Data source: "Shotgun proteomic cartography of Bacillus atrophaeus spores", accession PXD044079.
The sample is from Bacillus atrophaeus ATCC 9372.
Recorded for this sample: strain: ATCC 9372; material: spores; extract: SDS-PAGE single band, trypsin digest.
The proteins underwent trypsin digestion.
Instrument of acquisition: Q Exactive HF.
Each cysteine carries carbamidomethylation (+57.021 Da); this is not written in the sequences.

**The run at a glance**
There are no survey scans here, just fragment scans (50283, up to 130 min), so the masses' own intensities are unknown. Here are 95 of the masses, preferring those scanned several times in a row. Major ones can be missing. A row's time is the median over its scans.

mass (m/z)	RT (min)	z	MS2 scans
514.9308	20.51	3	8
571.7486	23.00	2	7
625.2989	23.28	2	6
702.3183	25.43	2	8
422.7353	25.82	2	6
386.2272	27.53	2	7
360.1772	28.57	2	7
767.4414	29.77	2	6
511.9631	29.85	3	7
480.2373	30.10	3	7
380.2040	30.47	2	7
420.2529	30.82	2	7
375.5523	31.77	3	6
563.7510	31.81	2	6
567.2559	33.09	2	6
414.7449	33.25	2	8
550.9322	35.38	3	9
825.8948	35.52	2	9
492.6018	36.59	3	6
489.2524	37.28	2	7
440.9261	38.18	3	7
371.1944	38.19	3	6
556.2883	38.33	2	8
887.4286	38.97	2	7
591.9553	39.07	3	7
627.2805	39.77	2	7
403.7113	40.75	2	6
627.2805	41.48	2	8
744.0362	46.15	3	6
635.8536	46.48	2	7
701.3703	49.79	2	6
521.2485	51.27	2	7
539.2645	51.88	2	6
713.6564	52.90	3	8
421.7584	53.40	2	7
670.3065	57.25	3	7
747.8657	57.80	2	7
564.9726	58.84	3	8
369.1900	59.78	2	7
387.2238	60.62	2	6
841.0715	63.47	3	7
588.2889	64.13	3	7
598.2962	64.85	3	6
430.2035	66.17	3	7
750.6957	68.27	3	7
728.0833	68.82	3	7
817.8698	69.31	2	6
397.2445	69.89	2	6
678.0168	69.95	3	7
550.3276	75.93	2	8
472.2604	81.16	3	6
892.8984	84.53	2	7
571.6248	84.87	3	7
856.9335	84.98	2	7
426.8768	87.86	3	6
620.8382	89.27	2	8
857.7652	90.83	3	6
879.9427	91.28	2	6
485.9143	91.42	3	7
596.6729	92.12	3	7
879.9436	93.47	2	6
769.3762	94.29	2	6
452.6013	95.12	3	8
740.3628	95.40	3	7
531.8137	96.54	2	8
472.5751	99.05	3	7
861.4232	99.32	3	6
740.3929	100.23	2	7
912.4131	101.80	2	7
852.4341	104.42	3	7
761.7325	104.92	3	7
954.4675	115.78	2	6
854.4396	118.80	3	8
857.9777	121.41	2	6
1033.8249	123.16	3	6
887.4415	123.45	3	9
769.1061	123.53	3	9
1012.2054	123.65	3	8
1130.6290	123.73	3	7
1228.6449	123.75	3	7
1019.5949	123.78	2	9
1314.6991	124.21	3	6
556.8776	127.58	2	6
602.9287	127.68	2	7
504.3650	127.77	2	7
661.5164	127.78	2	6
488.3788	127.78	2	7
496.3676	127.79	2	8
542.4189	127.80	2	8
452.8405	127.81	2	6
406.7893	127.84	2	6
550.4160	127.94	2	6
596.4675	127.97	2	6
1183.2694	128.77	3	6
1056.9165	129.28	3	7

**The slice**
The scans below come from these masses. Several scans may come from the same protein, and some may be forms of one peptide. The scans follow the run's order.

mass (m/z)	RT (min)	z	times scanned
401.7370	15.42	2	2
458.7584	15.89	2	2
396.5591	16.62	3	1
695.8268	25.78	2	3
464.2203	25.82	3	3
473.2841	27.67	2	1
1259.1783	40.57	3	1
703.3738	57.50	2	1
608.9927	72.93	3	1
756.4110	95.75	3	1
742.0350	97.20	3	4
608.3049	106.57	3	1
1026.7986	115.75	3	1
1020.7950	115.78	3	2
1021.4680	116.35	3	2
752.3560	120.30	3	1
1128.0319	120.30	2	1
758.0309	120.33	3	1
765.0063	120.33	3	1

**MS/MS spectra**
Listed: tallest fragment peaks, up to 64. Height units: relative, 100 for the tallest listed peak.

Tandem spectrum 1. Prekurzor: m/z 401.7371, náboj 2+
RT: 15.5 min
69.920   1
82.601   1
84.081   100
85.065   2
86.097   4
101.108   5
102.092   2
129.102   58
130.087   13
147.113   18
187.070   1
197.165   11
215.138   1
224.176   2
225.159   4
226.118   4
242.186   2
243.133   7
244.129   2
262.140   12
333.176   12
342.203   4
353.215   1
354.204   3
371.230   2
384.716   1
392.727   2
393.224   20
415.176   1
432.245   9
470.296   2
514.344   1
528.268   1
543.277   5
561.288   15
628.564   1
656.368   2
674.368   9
Candidate sequences:
- KLEVADK: high, 99%
Matched peaks: 84.081 immonium K-NH3 | 86.097 immonium L/I | 101.108 a1 | 129.102 y1-H2O | 130.087 y1-NH3 | 147.113 y1 | 187.070 int(AD) | 215.138 int(LE-CO) | 224.176 b2-H2O | 225.159 b2-NH3 | 242.186 b2 | 243.133 int(LE) | 244.129 y2-H2O | 262.140 y2 | 333.176 y3 | 342.203 int(LEV) | 353.215 b3-H2O | 354.204 b3-NH3 | 371.230 b3 | 392.727 precursor-H2O 2+ | 393.224 precursor-NH3 2+ | 432.245 y4 | 470.296 b4 | 543.277 y5-H2O | 561.288 y5 | 656.368 b6 | 674.368 y6

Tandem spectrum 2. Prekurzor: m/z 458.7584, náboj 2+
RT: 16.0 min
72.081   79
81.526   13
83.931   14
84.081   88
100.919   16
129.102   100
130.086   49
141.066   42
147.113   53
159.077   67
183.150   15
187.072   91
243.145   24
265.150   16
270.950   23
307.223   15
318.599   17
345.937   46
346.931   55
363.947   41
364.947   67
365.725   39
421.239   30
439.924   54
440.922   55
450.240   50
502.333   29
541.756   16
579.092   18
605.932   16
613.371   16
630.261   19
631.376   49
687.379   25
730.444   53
Candidate sequences:
- GEVENKLK: high, 99%
Matched peaks: 72.081 immonium V | 84.081 immonium K-NH3 | 129.102 y1-H2O | 130.086 y1-NH3 | 147.113 y1 | 159.077 a2 | 187.072 b2 | 243.145 int(NK) | 365.725 y6 2+ | 421.239 y7-H2O 2+ | 450.240 precursor-NH3 2+ | 502.333 y4 | 613.371 y5-H2O | 631.376 y5 | 730.444 y6

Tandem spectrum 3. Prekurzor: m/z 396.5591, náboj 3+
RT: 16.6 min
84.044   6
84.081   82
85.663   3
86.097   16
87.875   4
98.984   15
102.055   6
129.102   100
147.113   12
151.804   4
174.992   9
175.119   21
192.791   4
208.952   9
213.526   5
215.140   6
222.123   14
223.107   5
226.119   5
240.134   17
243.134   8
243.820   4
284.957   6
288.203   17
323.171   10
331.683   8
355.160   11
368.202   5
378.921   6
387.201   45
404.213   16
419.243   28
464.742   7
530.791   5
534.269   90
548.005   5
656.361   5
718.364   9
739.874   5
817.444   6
Compared with scan 1, the neutral mass is about 385.20 Da heavier. Shared peaks include scan 1's b6 and y1. Shifted by that mass: that scan's y4 to 817.444 (y8 here).
Candidate sequences:
- KLEVADKAADK: high, 99%
Matched peaks: 84.044 immonium E-H2O | 84.081 immonium K-NH3 | 86.097 immonium L/I | 102.055 immonium E | 129.102 y1-H2O | 147.113 y1 | 404.213 y4 | 419.243 b8-H2O 2+ | 464.742 y9-H2O 2+ | 656.361 b6 | 817.444 y8

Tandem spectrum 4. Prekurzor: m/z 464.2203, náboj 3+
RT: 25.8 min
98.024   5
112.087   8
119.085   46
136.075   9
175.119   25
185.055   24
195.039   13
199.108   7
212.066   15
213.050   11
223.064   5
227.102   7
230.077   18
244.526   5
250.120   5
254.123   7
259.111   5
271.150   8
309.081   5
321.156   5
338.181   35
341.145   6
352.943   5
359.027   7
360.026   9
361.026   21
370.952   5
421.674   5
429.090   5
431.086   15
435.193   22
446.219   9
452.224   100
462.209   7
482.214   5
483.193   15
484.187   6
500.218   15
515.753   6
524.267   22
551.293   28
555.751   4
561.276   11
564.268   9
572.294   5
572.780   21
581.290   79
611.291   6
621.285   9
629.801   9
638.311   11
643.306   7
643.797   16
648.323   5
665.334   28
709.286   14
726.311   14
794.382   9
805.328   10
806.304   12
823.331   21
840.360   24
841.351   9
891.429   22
Candidate sequences:
- DNNRPENVNYR: high, 99%
Matched peaks: 112.087 immonium R-NH3 | 136.075 immonium Y | 175.119 y1 | 199.108 int(PE-CO) | 212.066 b2-H2O | 213.050 b2-NH3 | 227.102 int(PE) | 230.077 b2 | 271.150 int(NR) | 321.156 y2-NH3 | 338.181 y2 | 341.145 int(PEN) | 435.193 y3-NH3 | 446.219 y7 2+ | 452.224 y3 | 482.214 b4-H2O | 483.193 b4-NH3 | 500.218 b4 | 515.753 y8-NH3 2+ | 524.267 y8 2+ | 551.293 y4 | 572.294 y9-H2O 2+ | 572.780 y9-NH3 2+ | 581.290 y9 2+ | 629.801 y10-NH3 2+ | 638.311 y10 2+ | 665.334 y5 | 709.286 b6-NH3 | 726.311 b6 | 794.382 y6 | 823.331 b7-NH3 | 840.360 b7 | 891.429 y7

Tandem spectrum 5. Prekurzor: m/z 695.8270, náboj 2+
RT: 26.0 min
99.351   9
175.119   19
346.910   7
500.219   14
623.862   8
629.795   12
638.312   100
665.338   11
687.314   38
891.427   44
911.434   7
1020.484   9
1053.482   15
Same neutral mass as scan 4, at another charge and at about the same time. The peaks in common include scan 4's b4, y1, y5, y7 and y10 2+.
Candidate sequences:
- DNNRPENVNYR: high, 99%
Matched peaks: 175.119 y1 | 500.219 b4 | 629.795 y10-NH3 2+ | 638.312 y10 2+ | 665.338 y5 | 687.314 precursor-NH3 2+ | 891.427 y7 | 1053.482 b9

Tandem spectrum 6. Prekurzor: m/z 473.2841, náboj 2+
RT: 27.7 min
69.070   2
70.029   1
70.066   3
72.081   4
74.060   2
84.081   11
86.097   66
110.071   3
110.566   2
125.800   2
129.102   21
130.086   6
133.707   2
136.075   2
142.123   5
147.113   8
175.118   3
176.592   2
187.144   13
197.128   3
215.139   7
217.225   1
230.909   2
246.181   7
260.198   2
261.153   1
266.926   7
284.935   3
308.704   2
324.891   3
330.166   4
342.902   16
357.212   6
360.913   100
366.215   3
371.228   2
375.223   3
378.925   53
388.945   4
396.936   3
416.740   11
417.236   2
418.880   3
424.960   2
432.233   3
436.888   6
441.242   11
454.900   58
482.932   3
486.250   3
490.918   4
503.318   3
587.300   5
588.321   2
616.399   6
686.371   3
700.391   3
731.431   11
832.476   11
Candidate sequences:
- ITDLKEVK: high, 99%
Matched peaks: 72.081 immonium V | 74.060 immonium T | 84.081 immonium K-NH3 | 86.097 immonium L/I | 129.102 y1-H2O | 130.086 y1-NH3 | 147.113 y1 | 187.144 a2 | 197.128 b2-H2O | 215.139 b2 | 246.181 y2 | 308.704 y5 2+ | 330.166 b3 | 357.212 y3-H2O | 366.215 y6 2+ | 371.228 int(LKE) | 375.223 y3 | 416.740 y7 2+ | 503.318 y4 | 616.399 y5 | 700.391 b6 | 731.431 y6 | 832.476 y7

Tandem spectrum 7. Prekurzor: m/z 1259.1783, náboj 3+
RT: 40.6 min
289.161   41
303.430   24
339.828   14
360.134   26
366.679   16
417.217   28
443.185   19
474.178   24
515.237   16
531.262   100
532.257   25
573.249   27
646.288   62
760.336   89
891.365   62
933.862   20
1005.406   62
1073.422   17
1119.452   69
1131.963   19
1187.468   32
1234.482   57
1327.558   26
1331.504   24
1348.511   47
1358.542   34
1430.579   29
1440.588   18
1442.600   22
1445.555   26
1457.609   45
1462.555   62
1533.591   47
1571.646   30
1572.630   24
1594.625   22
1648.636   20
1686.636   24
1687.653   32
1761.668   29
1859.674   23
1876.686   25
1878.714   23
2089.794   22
Candidate sequences:
- NMNNVDNDRNGNVNDNVDNNANNDNNMNDNQNR: high, 99%
Matched peaks: 289.161 y2 | 360.134 b3 | 417.217 y3 | 443.185 int(NNVD) | 474.178 b4 | 531.262 y4 | 573.249 b5 | 646.288 y5 | 760.336 y6 | 891.365 y7 | 1005.406 y8 | 1073.422 b9 | 1119.452 y9 | 1187.468 b10 | 1234.482 y10 | 1331.504 y11-NH3 | 1348.511 y11 | 1358.542 b12 | 1440.588 b13-NH3 | 1445.555 y12-NH3 | 1457.609 b13 | 1462.555 y12 | 1533.591 y13 | 1571.646 b14 | 1761.668 y15 | 1859.674 y16-NH3 | 1876.686 y16 | 2089.794 y18

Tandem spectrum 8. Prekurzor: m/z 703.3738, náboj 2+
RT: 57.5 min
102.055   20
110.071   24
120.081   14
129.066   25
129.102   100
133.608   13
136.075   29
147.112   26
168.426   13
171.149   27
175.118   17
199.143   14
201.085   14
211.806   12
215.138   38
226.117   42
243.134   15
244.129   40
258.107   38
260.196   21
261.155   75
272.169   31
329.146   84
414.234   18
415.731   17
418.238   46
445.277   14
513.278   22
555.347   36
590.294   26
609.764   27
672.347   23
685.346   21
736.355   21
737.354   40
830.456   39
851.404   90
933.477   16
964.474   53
Candidate sequences:
- VVDKINFGDGVSR: high, 99%
Matched peaks: 120.081 immonium F | 171.149 a2 | 175.118 y1 | 199.143 b2 | 226.117 int(GVS-H2O) | 244.129 int(GVS) | 329.146 int(GDGV) | 418.238 y4 | 555.347 b5 | 590.294 y6 | 737.354 y7 | 851.404 y8 | 964.474 y9

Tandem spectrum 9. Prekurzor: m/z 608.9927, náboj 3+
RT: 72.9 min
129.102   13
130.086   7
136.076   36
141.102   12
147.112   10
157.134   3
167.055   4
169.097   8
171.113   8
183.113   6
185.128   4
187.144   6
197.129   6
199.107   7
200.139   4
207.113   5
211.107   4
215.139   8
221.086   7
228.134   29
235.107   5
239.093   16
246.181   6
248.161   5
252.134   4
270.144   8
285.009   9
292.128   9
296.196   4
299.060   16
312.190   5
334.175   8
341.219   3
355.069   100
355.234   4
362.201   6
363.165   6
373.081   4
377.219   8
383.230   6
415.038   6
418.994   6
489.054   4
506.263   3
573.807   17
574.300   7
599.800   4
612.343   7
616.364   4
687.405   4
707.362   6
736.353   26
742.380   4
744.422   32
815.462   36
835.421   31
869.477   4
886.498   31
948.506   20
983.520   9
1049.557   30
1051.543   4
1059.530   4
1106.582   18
Candidate sequences: unidentified
Some peaks fit a peptide that may have been co-isolated: APTLVTEEMVK, charge 2, m/z 609.33; its peaks: 147.112 y1 | 169.097 b2 | 246.181 y2 | 270.144 b3 | 377.219 y3 | 383.230 b4 | 506.263 y4 | 736.353 y6 | 835.421 y7 | 948.506 y8 | 1049.557 y9

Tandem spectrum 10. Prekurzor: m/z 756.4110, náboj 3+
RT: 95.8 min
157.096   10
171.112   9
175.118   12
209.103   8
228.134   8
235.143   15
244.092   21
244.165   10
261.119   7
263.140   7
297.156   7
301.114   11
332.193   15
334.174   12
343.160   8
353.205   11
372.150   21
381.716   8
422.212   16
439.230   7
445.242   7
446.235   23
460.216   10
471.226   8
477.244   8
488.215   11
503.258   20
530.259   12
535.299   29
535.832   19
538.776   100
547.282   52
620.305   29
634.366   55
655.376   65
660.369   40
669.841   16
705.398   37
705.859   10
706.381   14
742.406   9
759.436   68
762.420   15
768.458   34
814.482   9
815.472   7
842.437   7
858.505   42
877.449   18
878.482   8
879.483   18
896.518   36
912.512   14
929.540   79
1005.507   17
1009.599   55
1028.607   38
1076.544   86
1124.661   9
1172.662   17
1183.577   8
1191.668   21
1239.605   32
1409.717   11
Candidate sequences:
- HANVIVAGDQAYVAVVLTNGQK: high, 99%
Matched peaks: 171.112 int(VA) | 209.103 b2 | 228.134 int(VAG) | 235.143 int(YV-CO) | 244.092 int(DQ) | 263.140 int(YV) | 301.114 int(GDQ) | 332.193 y3 | 334.174 int(AYV) | 343.160 int(VAGD) | 353.205 b7 2+ | 372.150 int(AGDQ) | 381.716 b8 2+ | 422.212 b4 | 439.230 b9 2+ | 446.235 y4 | 503.258 b10 2+ | 530.259 y5-NH3 | 535.299 b5 | 538.776 b11 2+ | 547.282 y5 | 620.305 b12 2+ | 634.366 b6 | 660.369 y6 | 669.841 b13 2+ | 705.398 b7 | 742.406 y7-NH3 | 759.436 y7 | 762.420 b8 | 858.505 y8 | 877.449 b9 | 912.512 y9-NH3 | 929.540 y9 | 1005.507 b10 | 1028.607 y10 | 1076.544 b11 | 1191.668 y11 | 1239.605 b12 | 1409.717 b14

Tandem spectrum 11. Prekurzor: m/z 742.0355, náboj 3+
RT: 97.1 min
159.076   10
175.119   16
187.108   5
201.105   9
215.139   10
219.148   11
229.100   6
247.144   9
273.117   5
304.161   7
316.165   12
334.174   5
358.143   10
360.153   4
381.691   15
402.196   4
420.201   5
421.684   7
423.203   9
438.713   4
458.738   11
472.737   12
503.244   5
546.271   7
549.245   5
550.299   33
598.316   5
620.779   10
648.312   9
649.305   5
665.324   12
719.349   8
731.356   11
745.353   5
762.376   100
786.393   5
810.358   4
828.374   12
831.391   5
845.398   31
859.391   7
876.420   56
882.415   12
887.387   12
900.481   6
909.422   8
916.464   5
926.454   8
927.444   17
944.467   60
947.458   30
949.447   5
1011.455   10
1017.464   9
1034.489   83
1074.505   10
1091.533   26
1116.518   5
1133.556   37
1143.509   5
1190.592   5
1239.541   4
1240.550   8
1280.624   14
Candidate sequences:
- SADKTIDNVFVSANPDFVER: high, 99%
Matched peaks: 159.076 b2 | 175.119 y1 | 187.108 int(VS) | 215.139 int(TI) | 219.148 int(VF-CO) | 247.144 int(VF) | 273.117 int(SAN) | 304.161 y2 | 316.165 int(FVS-H2O) | 334.174 int(FVS) | 360.153 int(PDF) | 381.691 y6 2+ | 402.196 b4 | 423.203 b8 2+ | 438.713 y7 2+ | 472.737 b9 2+ | 503.244 b5 | 546.271 b10 2+ | 550.299 y4 | 598.316 b6-H2O | 665.324 y5 | 731.356 b7 | 745.353 y6-NH3 | 762.376 y6 | 828.374 b8-NH3 | 845.398 b8 | 859.391 y7-NH3 | 876.420 y7 | 926.454 b9-H2O | 927.444 b9-NH3 | 944.467 b9 | 947.458 y8 | 1017.464 y9-NH3 | 1034.489 y9 | 1074.505 b10-NH3 | 1091.533 b10 | 1133.556 y10 | 1190.592 b11 | 1280.624 y11

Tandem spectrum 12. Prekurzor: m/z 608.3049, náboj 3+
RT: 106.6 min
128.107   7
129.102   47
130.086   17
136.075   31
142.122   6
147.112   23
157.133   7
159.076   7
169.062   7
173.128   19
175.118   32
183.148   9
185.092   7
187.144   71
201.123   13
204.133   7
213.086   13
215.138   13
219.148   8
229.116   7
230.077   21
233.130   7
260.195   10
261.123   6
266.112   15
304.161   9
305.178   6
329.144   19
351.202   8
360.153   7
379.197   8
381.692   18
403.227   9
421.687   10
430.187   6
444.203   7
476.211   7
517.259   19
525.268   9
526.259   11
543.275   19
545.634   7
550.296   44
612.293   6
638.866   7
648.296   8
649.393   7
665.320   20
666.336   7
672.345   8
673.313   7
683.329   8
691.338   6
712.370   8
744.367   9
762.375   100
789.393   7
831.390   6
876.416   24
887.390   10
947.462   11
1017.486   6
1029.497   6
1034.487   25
Compared with scan 11, this peptide measures about 401.19 Da lighter. Recurring here: that scan's y2, y4, y5, y6, y6 2+, y7, y8 and y9. Shifted by that mass: that scan's b8 to 444.203 (b4 here), b9 to 543.275 (b5 here).
Candidate sequences:
- TIDNVFVSANPDFVER: high, 99%
Matched peaks: 159.076 int(SA) | 175.118 y1 | 185.092 int(PD-CO) | 187.144 a2 | 201.123 int(ID-CO) | 213.086 int(PD) | 215.138 b2 | 229.116 int(ID) | 230.077 int(DN) | 304.161 y2 | 329.144 int(DNV) | 360.153 int(PDF) | 381.692 y6 2+ | 403.227 y3 | 444.203 b4 | 476.211 int(DNVF) | 525.268 b5-H2O | 543.275 b5 | 550.296 y4 | 648.296 y5-NH3 | 665.320 y5 | 673.313 b6-NH3 | 744.367 y6-H2O | 762.375 y6 | 876.416 y7 | 947.462 y8 | 1034.487 y9

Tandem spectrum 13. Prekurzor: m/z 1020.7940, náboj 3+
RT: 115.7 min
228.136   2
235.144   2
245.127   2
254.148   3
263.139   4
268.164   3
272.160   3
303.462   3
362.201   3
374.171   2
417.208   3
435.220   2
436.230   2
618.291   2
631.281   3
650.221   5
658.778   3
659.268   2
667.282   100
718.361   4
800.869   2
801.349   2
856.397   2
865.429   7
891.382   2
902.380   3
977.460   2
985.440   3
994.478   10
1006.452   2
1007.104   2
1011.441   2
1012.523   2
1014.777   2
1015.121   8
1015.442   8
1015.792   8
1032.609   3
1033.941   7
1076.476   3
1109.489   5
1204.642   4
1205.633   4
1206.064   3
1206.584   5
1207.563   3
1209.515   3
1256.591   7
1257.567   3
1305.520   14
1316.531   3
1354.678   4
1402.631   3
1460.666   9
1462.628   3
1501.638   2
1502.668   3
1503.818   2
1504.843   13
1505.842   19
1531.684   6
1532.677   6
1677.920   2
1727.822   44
Candidate sequences:
- M(ox)QGYGD(-h2o)RIQNGDPVAGFFDEFGQMVQR: very low, 35%
Matched peaks: 268.164 int(PVA) | 650.221 b6 | 658.778 b12-NH3 2+ | 667.282 b12 2+ | 718.361 y6 | 800.869 b15 2+ | 865.429 y7 | 902.380 b8-NH3 | 977.460 y8-NH3 | 994.478 y8 | 1014.777 precursor-H2O 3+ | 1015.121 precursor-NH3 3+ | 1033.941 b19 2+ | 1109.489 y9 | 1206.064 y21 2+ | 1256.591 y10 | 1316.531 b12-NH3 | 1460.666 y12 | 1531.684 y13 | 1532.677 y13 13C | 1727.822 y15

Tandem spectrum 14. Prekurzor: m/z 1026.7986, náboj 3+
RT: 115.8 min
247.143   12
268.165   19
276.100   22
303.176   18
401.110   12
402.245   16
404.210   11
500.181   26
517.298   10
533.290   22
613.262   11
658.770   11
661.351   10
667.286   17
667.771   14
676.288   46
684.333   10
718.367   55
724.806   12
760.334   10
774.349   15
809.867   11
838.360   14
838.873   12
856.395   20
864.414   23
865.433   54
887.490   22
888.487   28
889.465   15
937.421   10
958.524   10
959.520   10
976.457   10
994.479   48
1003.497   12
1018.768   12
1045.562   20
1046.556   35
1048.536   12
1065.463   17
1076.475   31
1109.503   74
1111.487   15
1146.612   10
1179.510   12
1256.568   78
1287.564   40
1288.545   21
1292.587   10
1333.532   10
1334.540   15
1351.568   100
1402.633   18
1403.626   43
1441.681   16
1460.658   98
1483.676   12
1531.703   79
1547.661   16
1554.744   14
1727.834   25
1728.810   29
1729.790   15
Candidate sequences:
- M(ox)QGYGDRIQNGDPVAGFFDEFGQMVQR: high, 99%
Matched peaks: 268.165 int(PVA) | 276.100 b2 | 303.176 y2 | 402.245 y3 | 533.290 y4 | 661.351 y5 | 667.286 b12-H2O 2+ | 667.771 b12-NH3 2+ | 676.288 b12 2+ | 718.367 y6 | 724.806 b13 2+ | 760.334 b7-CH4SO | 774.349 b14 2+ | 809.867 b15 2+ | 864.414 y15 2+ | 865.433 y7 | 937.421 b8 | 976.457 y8-H2O | 994.479 y8 | 1065.463 b9 | 1109.503 y9 | 1179.510 b10 | 1256.568 y10 | 1287.564 b12-CH4SO | 1334.540 b12-NH3 | 1351.568 b12 | 1403.626 y11 | 1460.658 y12 | 1531.703 y13 | 1547.661 b14 | 1727.834 y15

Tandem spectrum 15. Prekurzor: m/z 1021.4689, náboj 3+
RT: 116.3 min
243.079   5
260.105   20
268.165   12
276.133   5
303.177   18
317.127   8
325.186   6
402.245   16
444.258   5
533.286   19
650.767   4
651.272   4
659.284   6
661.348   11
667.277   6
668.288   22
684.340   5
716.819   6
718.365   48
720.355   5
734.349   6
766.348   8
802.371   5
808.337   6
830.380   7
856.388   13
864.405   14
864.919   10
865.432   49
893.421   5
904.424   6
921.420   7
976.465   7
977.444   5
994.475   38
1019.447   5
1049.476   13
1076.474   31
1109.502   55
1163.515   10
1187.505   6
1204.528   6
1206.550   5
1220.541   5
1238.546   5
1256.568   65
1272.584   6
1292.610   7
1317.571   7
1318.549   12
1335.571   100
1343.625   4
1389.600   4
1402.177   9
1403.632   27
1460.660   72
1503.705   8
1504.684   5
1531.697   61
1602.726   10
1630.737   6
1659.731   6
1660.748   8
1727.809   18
Compared with scan 14, the neutral mass is about 15.99 Da lighter. Recurring here: scan 14's y7, y8, y9, y10, y11, y12, y15 and y15 2+. Shifted by that mass: that scan's b2 to 260.105, b8 to 921.420, b9 to 1049.476, b10 to 1163.515, b12 to 1335.571.
Candidate sequences:
- MQGYGDRIQNGDPVAGFFDEFGQMVQR: high, 99%
Matched peaks: 243.079 b2-NH3 | 260.105 b2 | 268.165 int(PVA) | 276.133 int(AGF) | 303.177 y2 | 317.127 b3 | 325.186 int(PVAG) | 402.245 y3 | 533.286 y4 | 659.284 b12-H2O 2+ | 661.348 y5 | 668.288 b12 2+ | 716.819 b13 2+ | 718.365 y6 | 766.348 b14 2+ | 808.337 b7 | 830.380 b16 2+ | 864.405 y15 2+ | 865.432 y7 | 893.421 a8 | 921.420 b8 | 976.465 y8-H2O | 977.444 b18 2+ | 994.475 y8 | 1049.476 b9 | 1109.502 y9 | 1163.515 b10 | 1220.541 b11 | 1238.546 y10-H2O | 1256.568 y10 | 1317.571 b12-H2O | 1318.549 b12-NH3 | 1335.571 b12 | 1403.632 y11 | 1460.660 y12 | 1531.697 b14 | 1602.726 b15 | 1659.731 b16 | 1660.748 b16 13C | 1727.809 y15

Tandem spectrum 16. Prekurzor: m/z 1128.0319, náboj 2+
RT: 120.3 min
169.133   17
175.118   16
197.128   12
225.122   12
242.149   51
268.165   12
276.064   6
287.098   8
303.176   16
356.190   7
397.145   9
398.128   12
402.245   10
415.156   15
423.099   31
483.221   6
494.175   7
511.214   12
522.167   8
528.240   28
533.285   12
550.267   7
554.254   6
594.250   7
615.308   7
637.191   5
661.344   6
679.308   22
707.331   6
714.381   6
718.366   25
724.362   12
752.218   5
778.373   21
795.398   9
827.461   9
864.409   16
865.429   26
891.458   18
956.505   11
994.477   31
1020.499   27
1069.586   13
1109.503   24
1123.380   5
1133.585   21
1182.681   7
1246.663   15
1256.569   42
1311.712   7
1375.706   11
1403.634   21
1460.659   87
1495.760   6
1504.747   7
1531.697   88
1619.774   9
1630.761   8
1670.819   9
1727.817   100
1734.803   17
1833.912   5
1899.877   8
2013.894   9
Compared with scan 15, this peptide measures about 807.34 Da lighter. Shared peaks include that scan's y7, y8, y9, y10, y11, y12, y15 and y15 2+. Shifted by that mass: that scan's b12 to 528.240 (b5 here), b14 to 724.362 (b7 here), b15 to 795.398 (b8 here).
Candidate sequences:
- IQNGDPVAGFFDEFGQMVQR: high, 99%
Matched peaks: 169.133 int(PV-CO) | 175.118 y1 | 197.128 int(PV) | 225.122 b2-NH3 | 242.149 b2 | 268.165 int(PVA) | 287.098 int(NGD) | 303.176 y2 | 356.190 b3 | 402.245 y3 | 415.156 int(QNGD) | 511.214 b5-NH3 | 528.240 b5 | 533.285 y4 | 661.344 y5 | 707.331 b7-NH3 | 718.366 y6 | 724.362 b7 | 778.373 b8-NH3 | 795.398 b8 | 864.409 y15 2+ | 865.429 y7 | 994.477 y8 | 1109.503 y9 | 1256.569 y10 | 1403.634 y11 | 1460.659 y12 | 1531.697 y13 | 1630.761 y14 | 1727.817 y15 | 1899.877 y17 | 2013.894 y18

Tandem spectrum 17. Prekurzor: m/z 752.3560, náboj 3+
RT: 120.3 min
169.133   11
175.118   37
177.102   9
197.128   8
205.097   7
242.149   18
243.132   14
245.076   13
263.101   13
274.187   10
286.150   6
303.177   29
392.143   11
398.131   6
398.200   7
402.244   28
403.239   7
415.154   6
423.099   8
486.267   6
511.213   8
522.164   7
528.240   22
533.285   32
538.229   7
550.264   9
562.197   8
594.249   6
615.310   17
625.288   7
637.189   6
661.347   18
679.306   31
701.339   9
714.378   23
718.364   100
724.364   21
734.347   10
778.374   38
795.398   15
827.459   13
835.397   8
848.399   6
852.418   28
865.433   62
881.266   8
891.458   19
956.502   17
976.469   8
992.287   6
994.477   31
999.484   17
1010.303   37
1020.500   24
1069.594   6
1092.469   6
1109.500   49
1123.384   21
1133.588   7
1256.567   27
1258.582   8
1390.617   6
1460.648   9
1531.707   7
The same neutral mass as scan 16, in a different charge state and at about the same time. The peaks in common include that scan's y5, y6, y7, y8, y9, y10, y12 and y13.
Candidate sequences:
- IQNGDPVAGFFDEFGQMVQR: high, 99%
Matched peaks: 169.133 int(PV-CO) | 175.118 y1 | 177.102 int(GF-CO) | 197.128 int(PV) | 205.097 int(GF) | 242.149 b2 | 245.076 int(DE) | 263.101 int(FD) | 286.150 y2-NH3 | 303.177 y2 | 392.143 int(FDE) | 402.244 y3 | 415.154 int(QNGD) | 511.213 b5-NH3 | 528.240 b5 | 533.285 y4 | 625.288 b6 | 661.347 y5 | 701.339 y6-NH3 | 718.364 y6 | 724.364 b7 | 778.374 b8-NH3 | 795.398 b8 | 835.397 b9-NH3 | 848.399 y7-NH3 | 852.418 b9 | 865.433 y7 | 976.469 y8-H2O | 994.477 y8 | 999.484 b10 | 1092.469 y9-NH3 | 1109.500 y9 | 1256.567 y10 | 1390.617 b13 | 1460.648 y12 | 1531.707 y13

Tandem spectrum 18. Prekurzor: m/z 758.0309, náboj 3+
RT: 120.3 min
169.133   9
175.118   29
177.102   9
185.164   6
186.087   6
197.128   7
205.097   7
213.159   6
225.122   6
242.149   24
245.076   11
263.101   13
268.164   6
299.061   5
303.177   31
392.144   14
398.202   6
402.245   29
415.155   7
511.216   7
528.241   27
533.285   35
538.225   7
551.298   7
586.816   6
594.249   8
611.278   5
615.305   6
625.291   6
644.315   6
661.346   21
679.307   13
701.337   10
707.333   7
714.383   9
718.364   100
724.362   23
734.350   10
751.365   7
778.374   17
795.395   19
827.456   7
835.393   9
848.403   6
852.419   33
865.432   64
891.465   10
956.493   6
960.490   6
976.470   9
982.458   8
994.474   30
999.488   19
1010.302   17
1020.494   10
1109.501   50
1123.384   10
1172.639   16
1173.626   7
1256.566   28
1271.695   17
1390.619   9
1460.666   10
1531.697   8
Candidate sequences:
- IQNGDP(ox)VAGFFDEFGQMVQR with an M+1 precursor: fairly high, 90%
Matched peaks: 175.118 y1 | 177.102 int(GF-CO) | 186.087 int(GQ) | 205.097 int(GF) | 225.122 b2-NH3 | 242.149 b2 | 245.076 int(DE) | 263.101 int(FD) | 303.177 y2 | 392.144 int(FDE) | 402.245 y3 | 415.155 int(QNGD) | 511.216 b5-NH3 | 528.241 b5 | 533.285 y4 | 644.315 y5-NH3 | 661.346 y5 | 701.337 y6-NH3 | 718.364 y6 | 848.403 y7-NH3 | 865.432 y7 | 976.470 y8-H2O | 994.474 y8 | 1109.501 y9 | 1256.566 y10 | 1460.666 y12 | 1531.697 y13

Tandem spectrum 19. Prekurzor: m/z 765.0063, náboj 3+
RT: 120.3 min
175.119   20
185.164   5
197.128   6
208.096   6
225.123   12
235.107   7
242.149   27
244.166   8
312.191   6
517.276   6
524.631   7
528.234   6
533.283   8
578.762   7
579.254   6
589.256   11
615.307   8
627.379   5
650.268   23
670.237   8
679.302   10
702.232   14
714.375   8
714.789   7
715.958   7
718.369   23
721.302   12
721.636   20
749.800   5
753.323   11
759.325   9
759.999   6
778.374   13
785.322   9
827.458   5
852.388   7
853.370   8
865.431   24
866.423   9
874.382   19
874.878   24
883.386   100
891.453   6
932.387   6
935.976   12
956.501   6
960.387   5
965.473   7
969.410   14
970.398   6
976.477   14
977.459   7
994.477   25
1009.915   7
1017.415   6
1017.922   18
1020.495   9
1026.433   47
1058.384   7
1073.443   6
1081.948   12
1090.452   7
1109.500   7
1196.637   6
Against scan 16, this peptide measures about 37.95 Da heavier. Shared peaks include scan 16's b2, b5, y1, y4, y6, y7 and y8. Moved by the same mass, divided by the ion's charge: scan 16's y15 2+ to 883.386.
Candidate sequences:
- IQNGDPVAGFFDEFGQMVQR + a calcium ion in place of two protons (+37.947 Da) (site open): fairly high, 90%
Matched peaks: 175.119 y1 | 197.128 int(PV) | 225.123 b2-NH3 | 242.149 b2 | 528.234 b5 | 533.283 y4 | 718.369 y6 | 721.302 y11 2+ | 749.800 y12 2+ | 759.325 precursor-NH3 3+ | 778.374 b8-NH3 | 785.322 y13 2+ | 865.431 y7 | 874.382 y15-H2O 2+ | 874.878 y15-NH3 2+ | 883.386 y15 2+ | 932.387 y16-NH3 2+ | 969.410 y17 2+ | 976.477 y8-H2O | 977.459 y8-NH3 | 994.477 y8 | 1017.415 y18-H2O 2+ | 1017.922 y18-NH3 2+ | 1026.433 y18 2+ | 1081.948 y19-NH3 2+ | 1090.452 y19 2+

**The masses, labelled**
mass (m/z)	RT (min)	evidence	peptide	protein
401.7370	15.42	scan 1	KLEVADK	Lipoprotein (A0ABN3Z653)
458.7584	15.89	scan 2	GEVENKLK	Lipoprotein (A0ABN3Z653)
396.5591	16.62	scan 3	KLEVADKAADK	Lipoprotein (A0ABN3Z653)
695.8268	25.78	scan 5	DNNRPENVNYR	Lipoprotein (A0ABN3Z653)
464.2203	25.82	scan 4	DNNRPENVNYR	Lipoprotein (A0ABN3Z653)
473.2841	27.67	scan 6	ITDLKEVK	Lipoprotein (A0ABN3Z653)
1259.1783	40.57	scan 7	NMNNVDNDRNGNVNDNVDNNANNDNNMNDNQNR	Lipoprotein (A0ABN3Z653)
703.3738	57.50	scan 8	VVDKINFGDGVSR	Fur family transcriptional regulator Fur (A0ABM5LYH8)
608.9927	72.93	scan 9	unknown	-
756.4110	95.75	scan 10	HANVIVAGDQAYVAVVLTNGQK	Lipoprotein (A0ABN3Z653)
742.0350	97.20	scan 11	SADKTIDNVFVSANPDFVER	Lipoprotein (A0ABN3Z653)
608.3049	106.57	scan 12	TIDNVFVSANPDFVER	Lipoprotein (A0ABN3Z653)
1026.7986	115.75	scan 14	M(ox)QGYGDRIQNGDPVAGFFDEFGQMVQR	Lipoprotein (A0ABN3Z653)
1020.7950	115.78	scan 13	M(ox)QGYGD(-h2o)RIQNGDPVAGFFDEFGQMVQR (only a guess)	Lipoprotein (A0ABN3Z653), if the peptide is right
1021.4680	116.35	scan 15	MQGYGDRIQNGDPVAGFFDEFGQMVQR	Lipoprotein (A0ABN3Z653)
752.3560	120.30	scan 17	IQNGDPVAGFFDEFGQMVQR	Lipoprotein (A0ABN3Z653)
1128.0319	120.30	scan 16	IQNGDPVAGFFDEFGQMVQR	Lipoprotein (A0ABN3Z653)
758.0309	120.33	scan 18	IQNGDP(ox)VAGFFDEFGQMVQR with an M+1 precursor	Lipoprotein (A0ABN3Z653)
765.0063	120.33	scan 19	IQNGDPVAGFFDEFGQMVQR and a calcium ion in place of two protons (+37.947 Da), position not fixed by the fragments	Lipoprotein (A0ABN3Z653)

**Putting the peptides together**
- Scans 1, 2, 3, 4, 5, 6, 7, 10, 11, 12, 14, 15, 16, 17, 18 and 19: 11 peptides of Lipoprotein (BATR1942_02175, A0ABN3Z653). These scans cover residues 33-43, 52-133 and 142-188 of its 194 residues. Scan 13 may belong here too.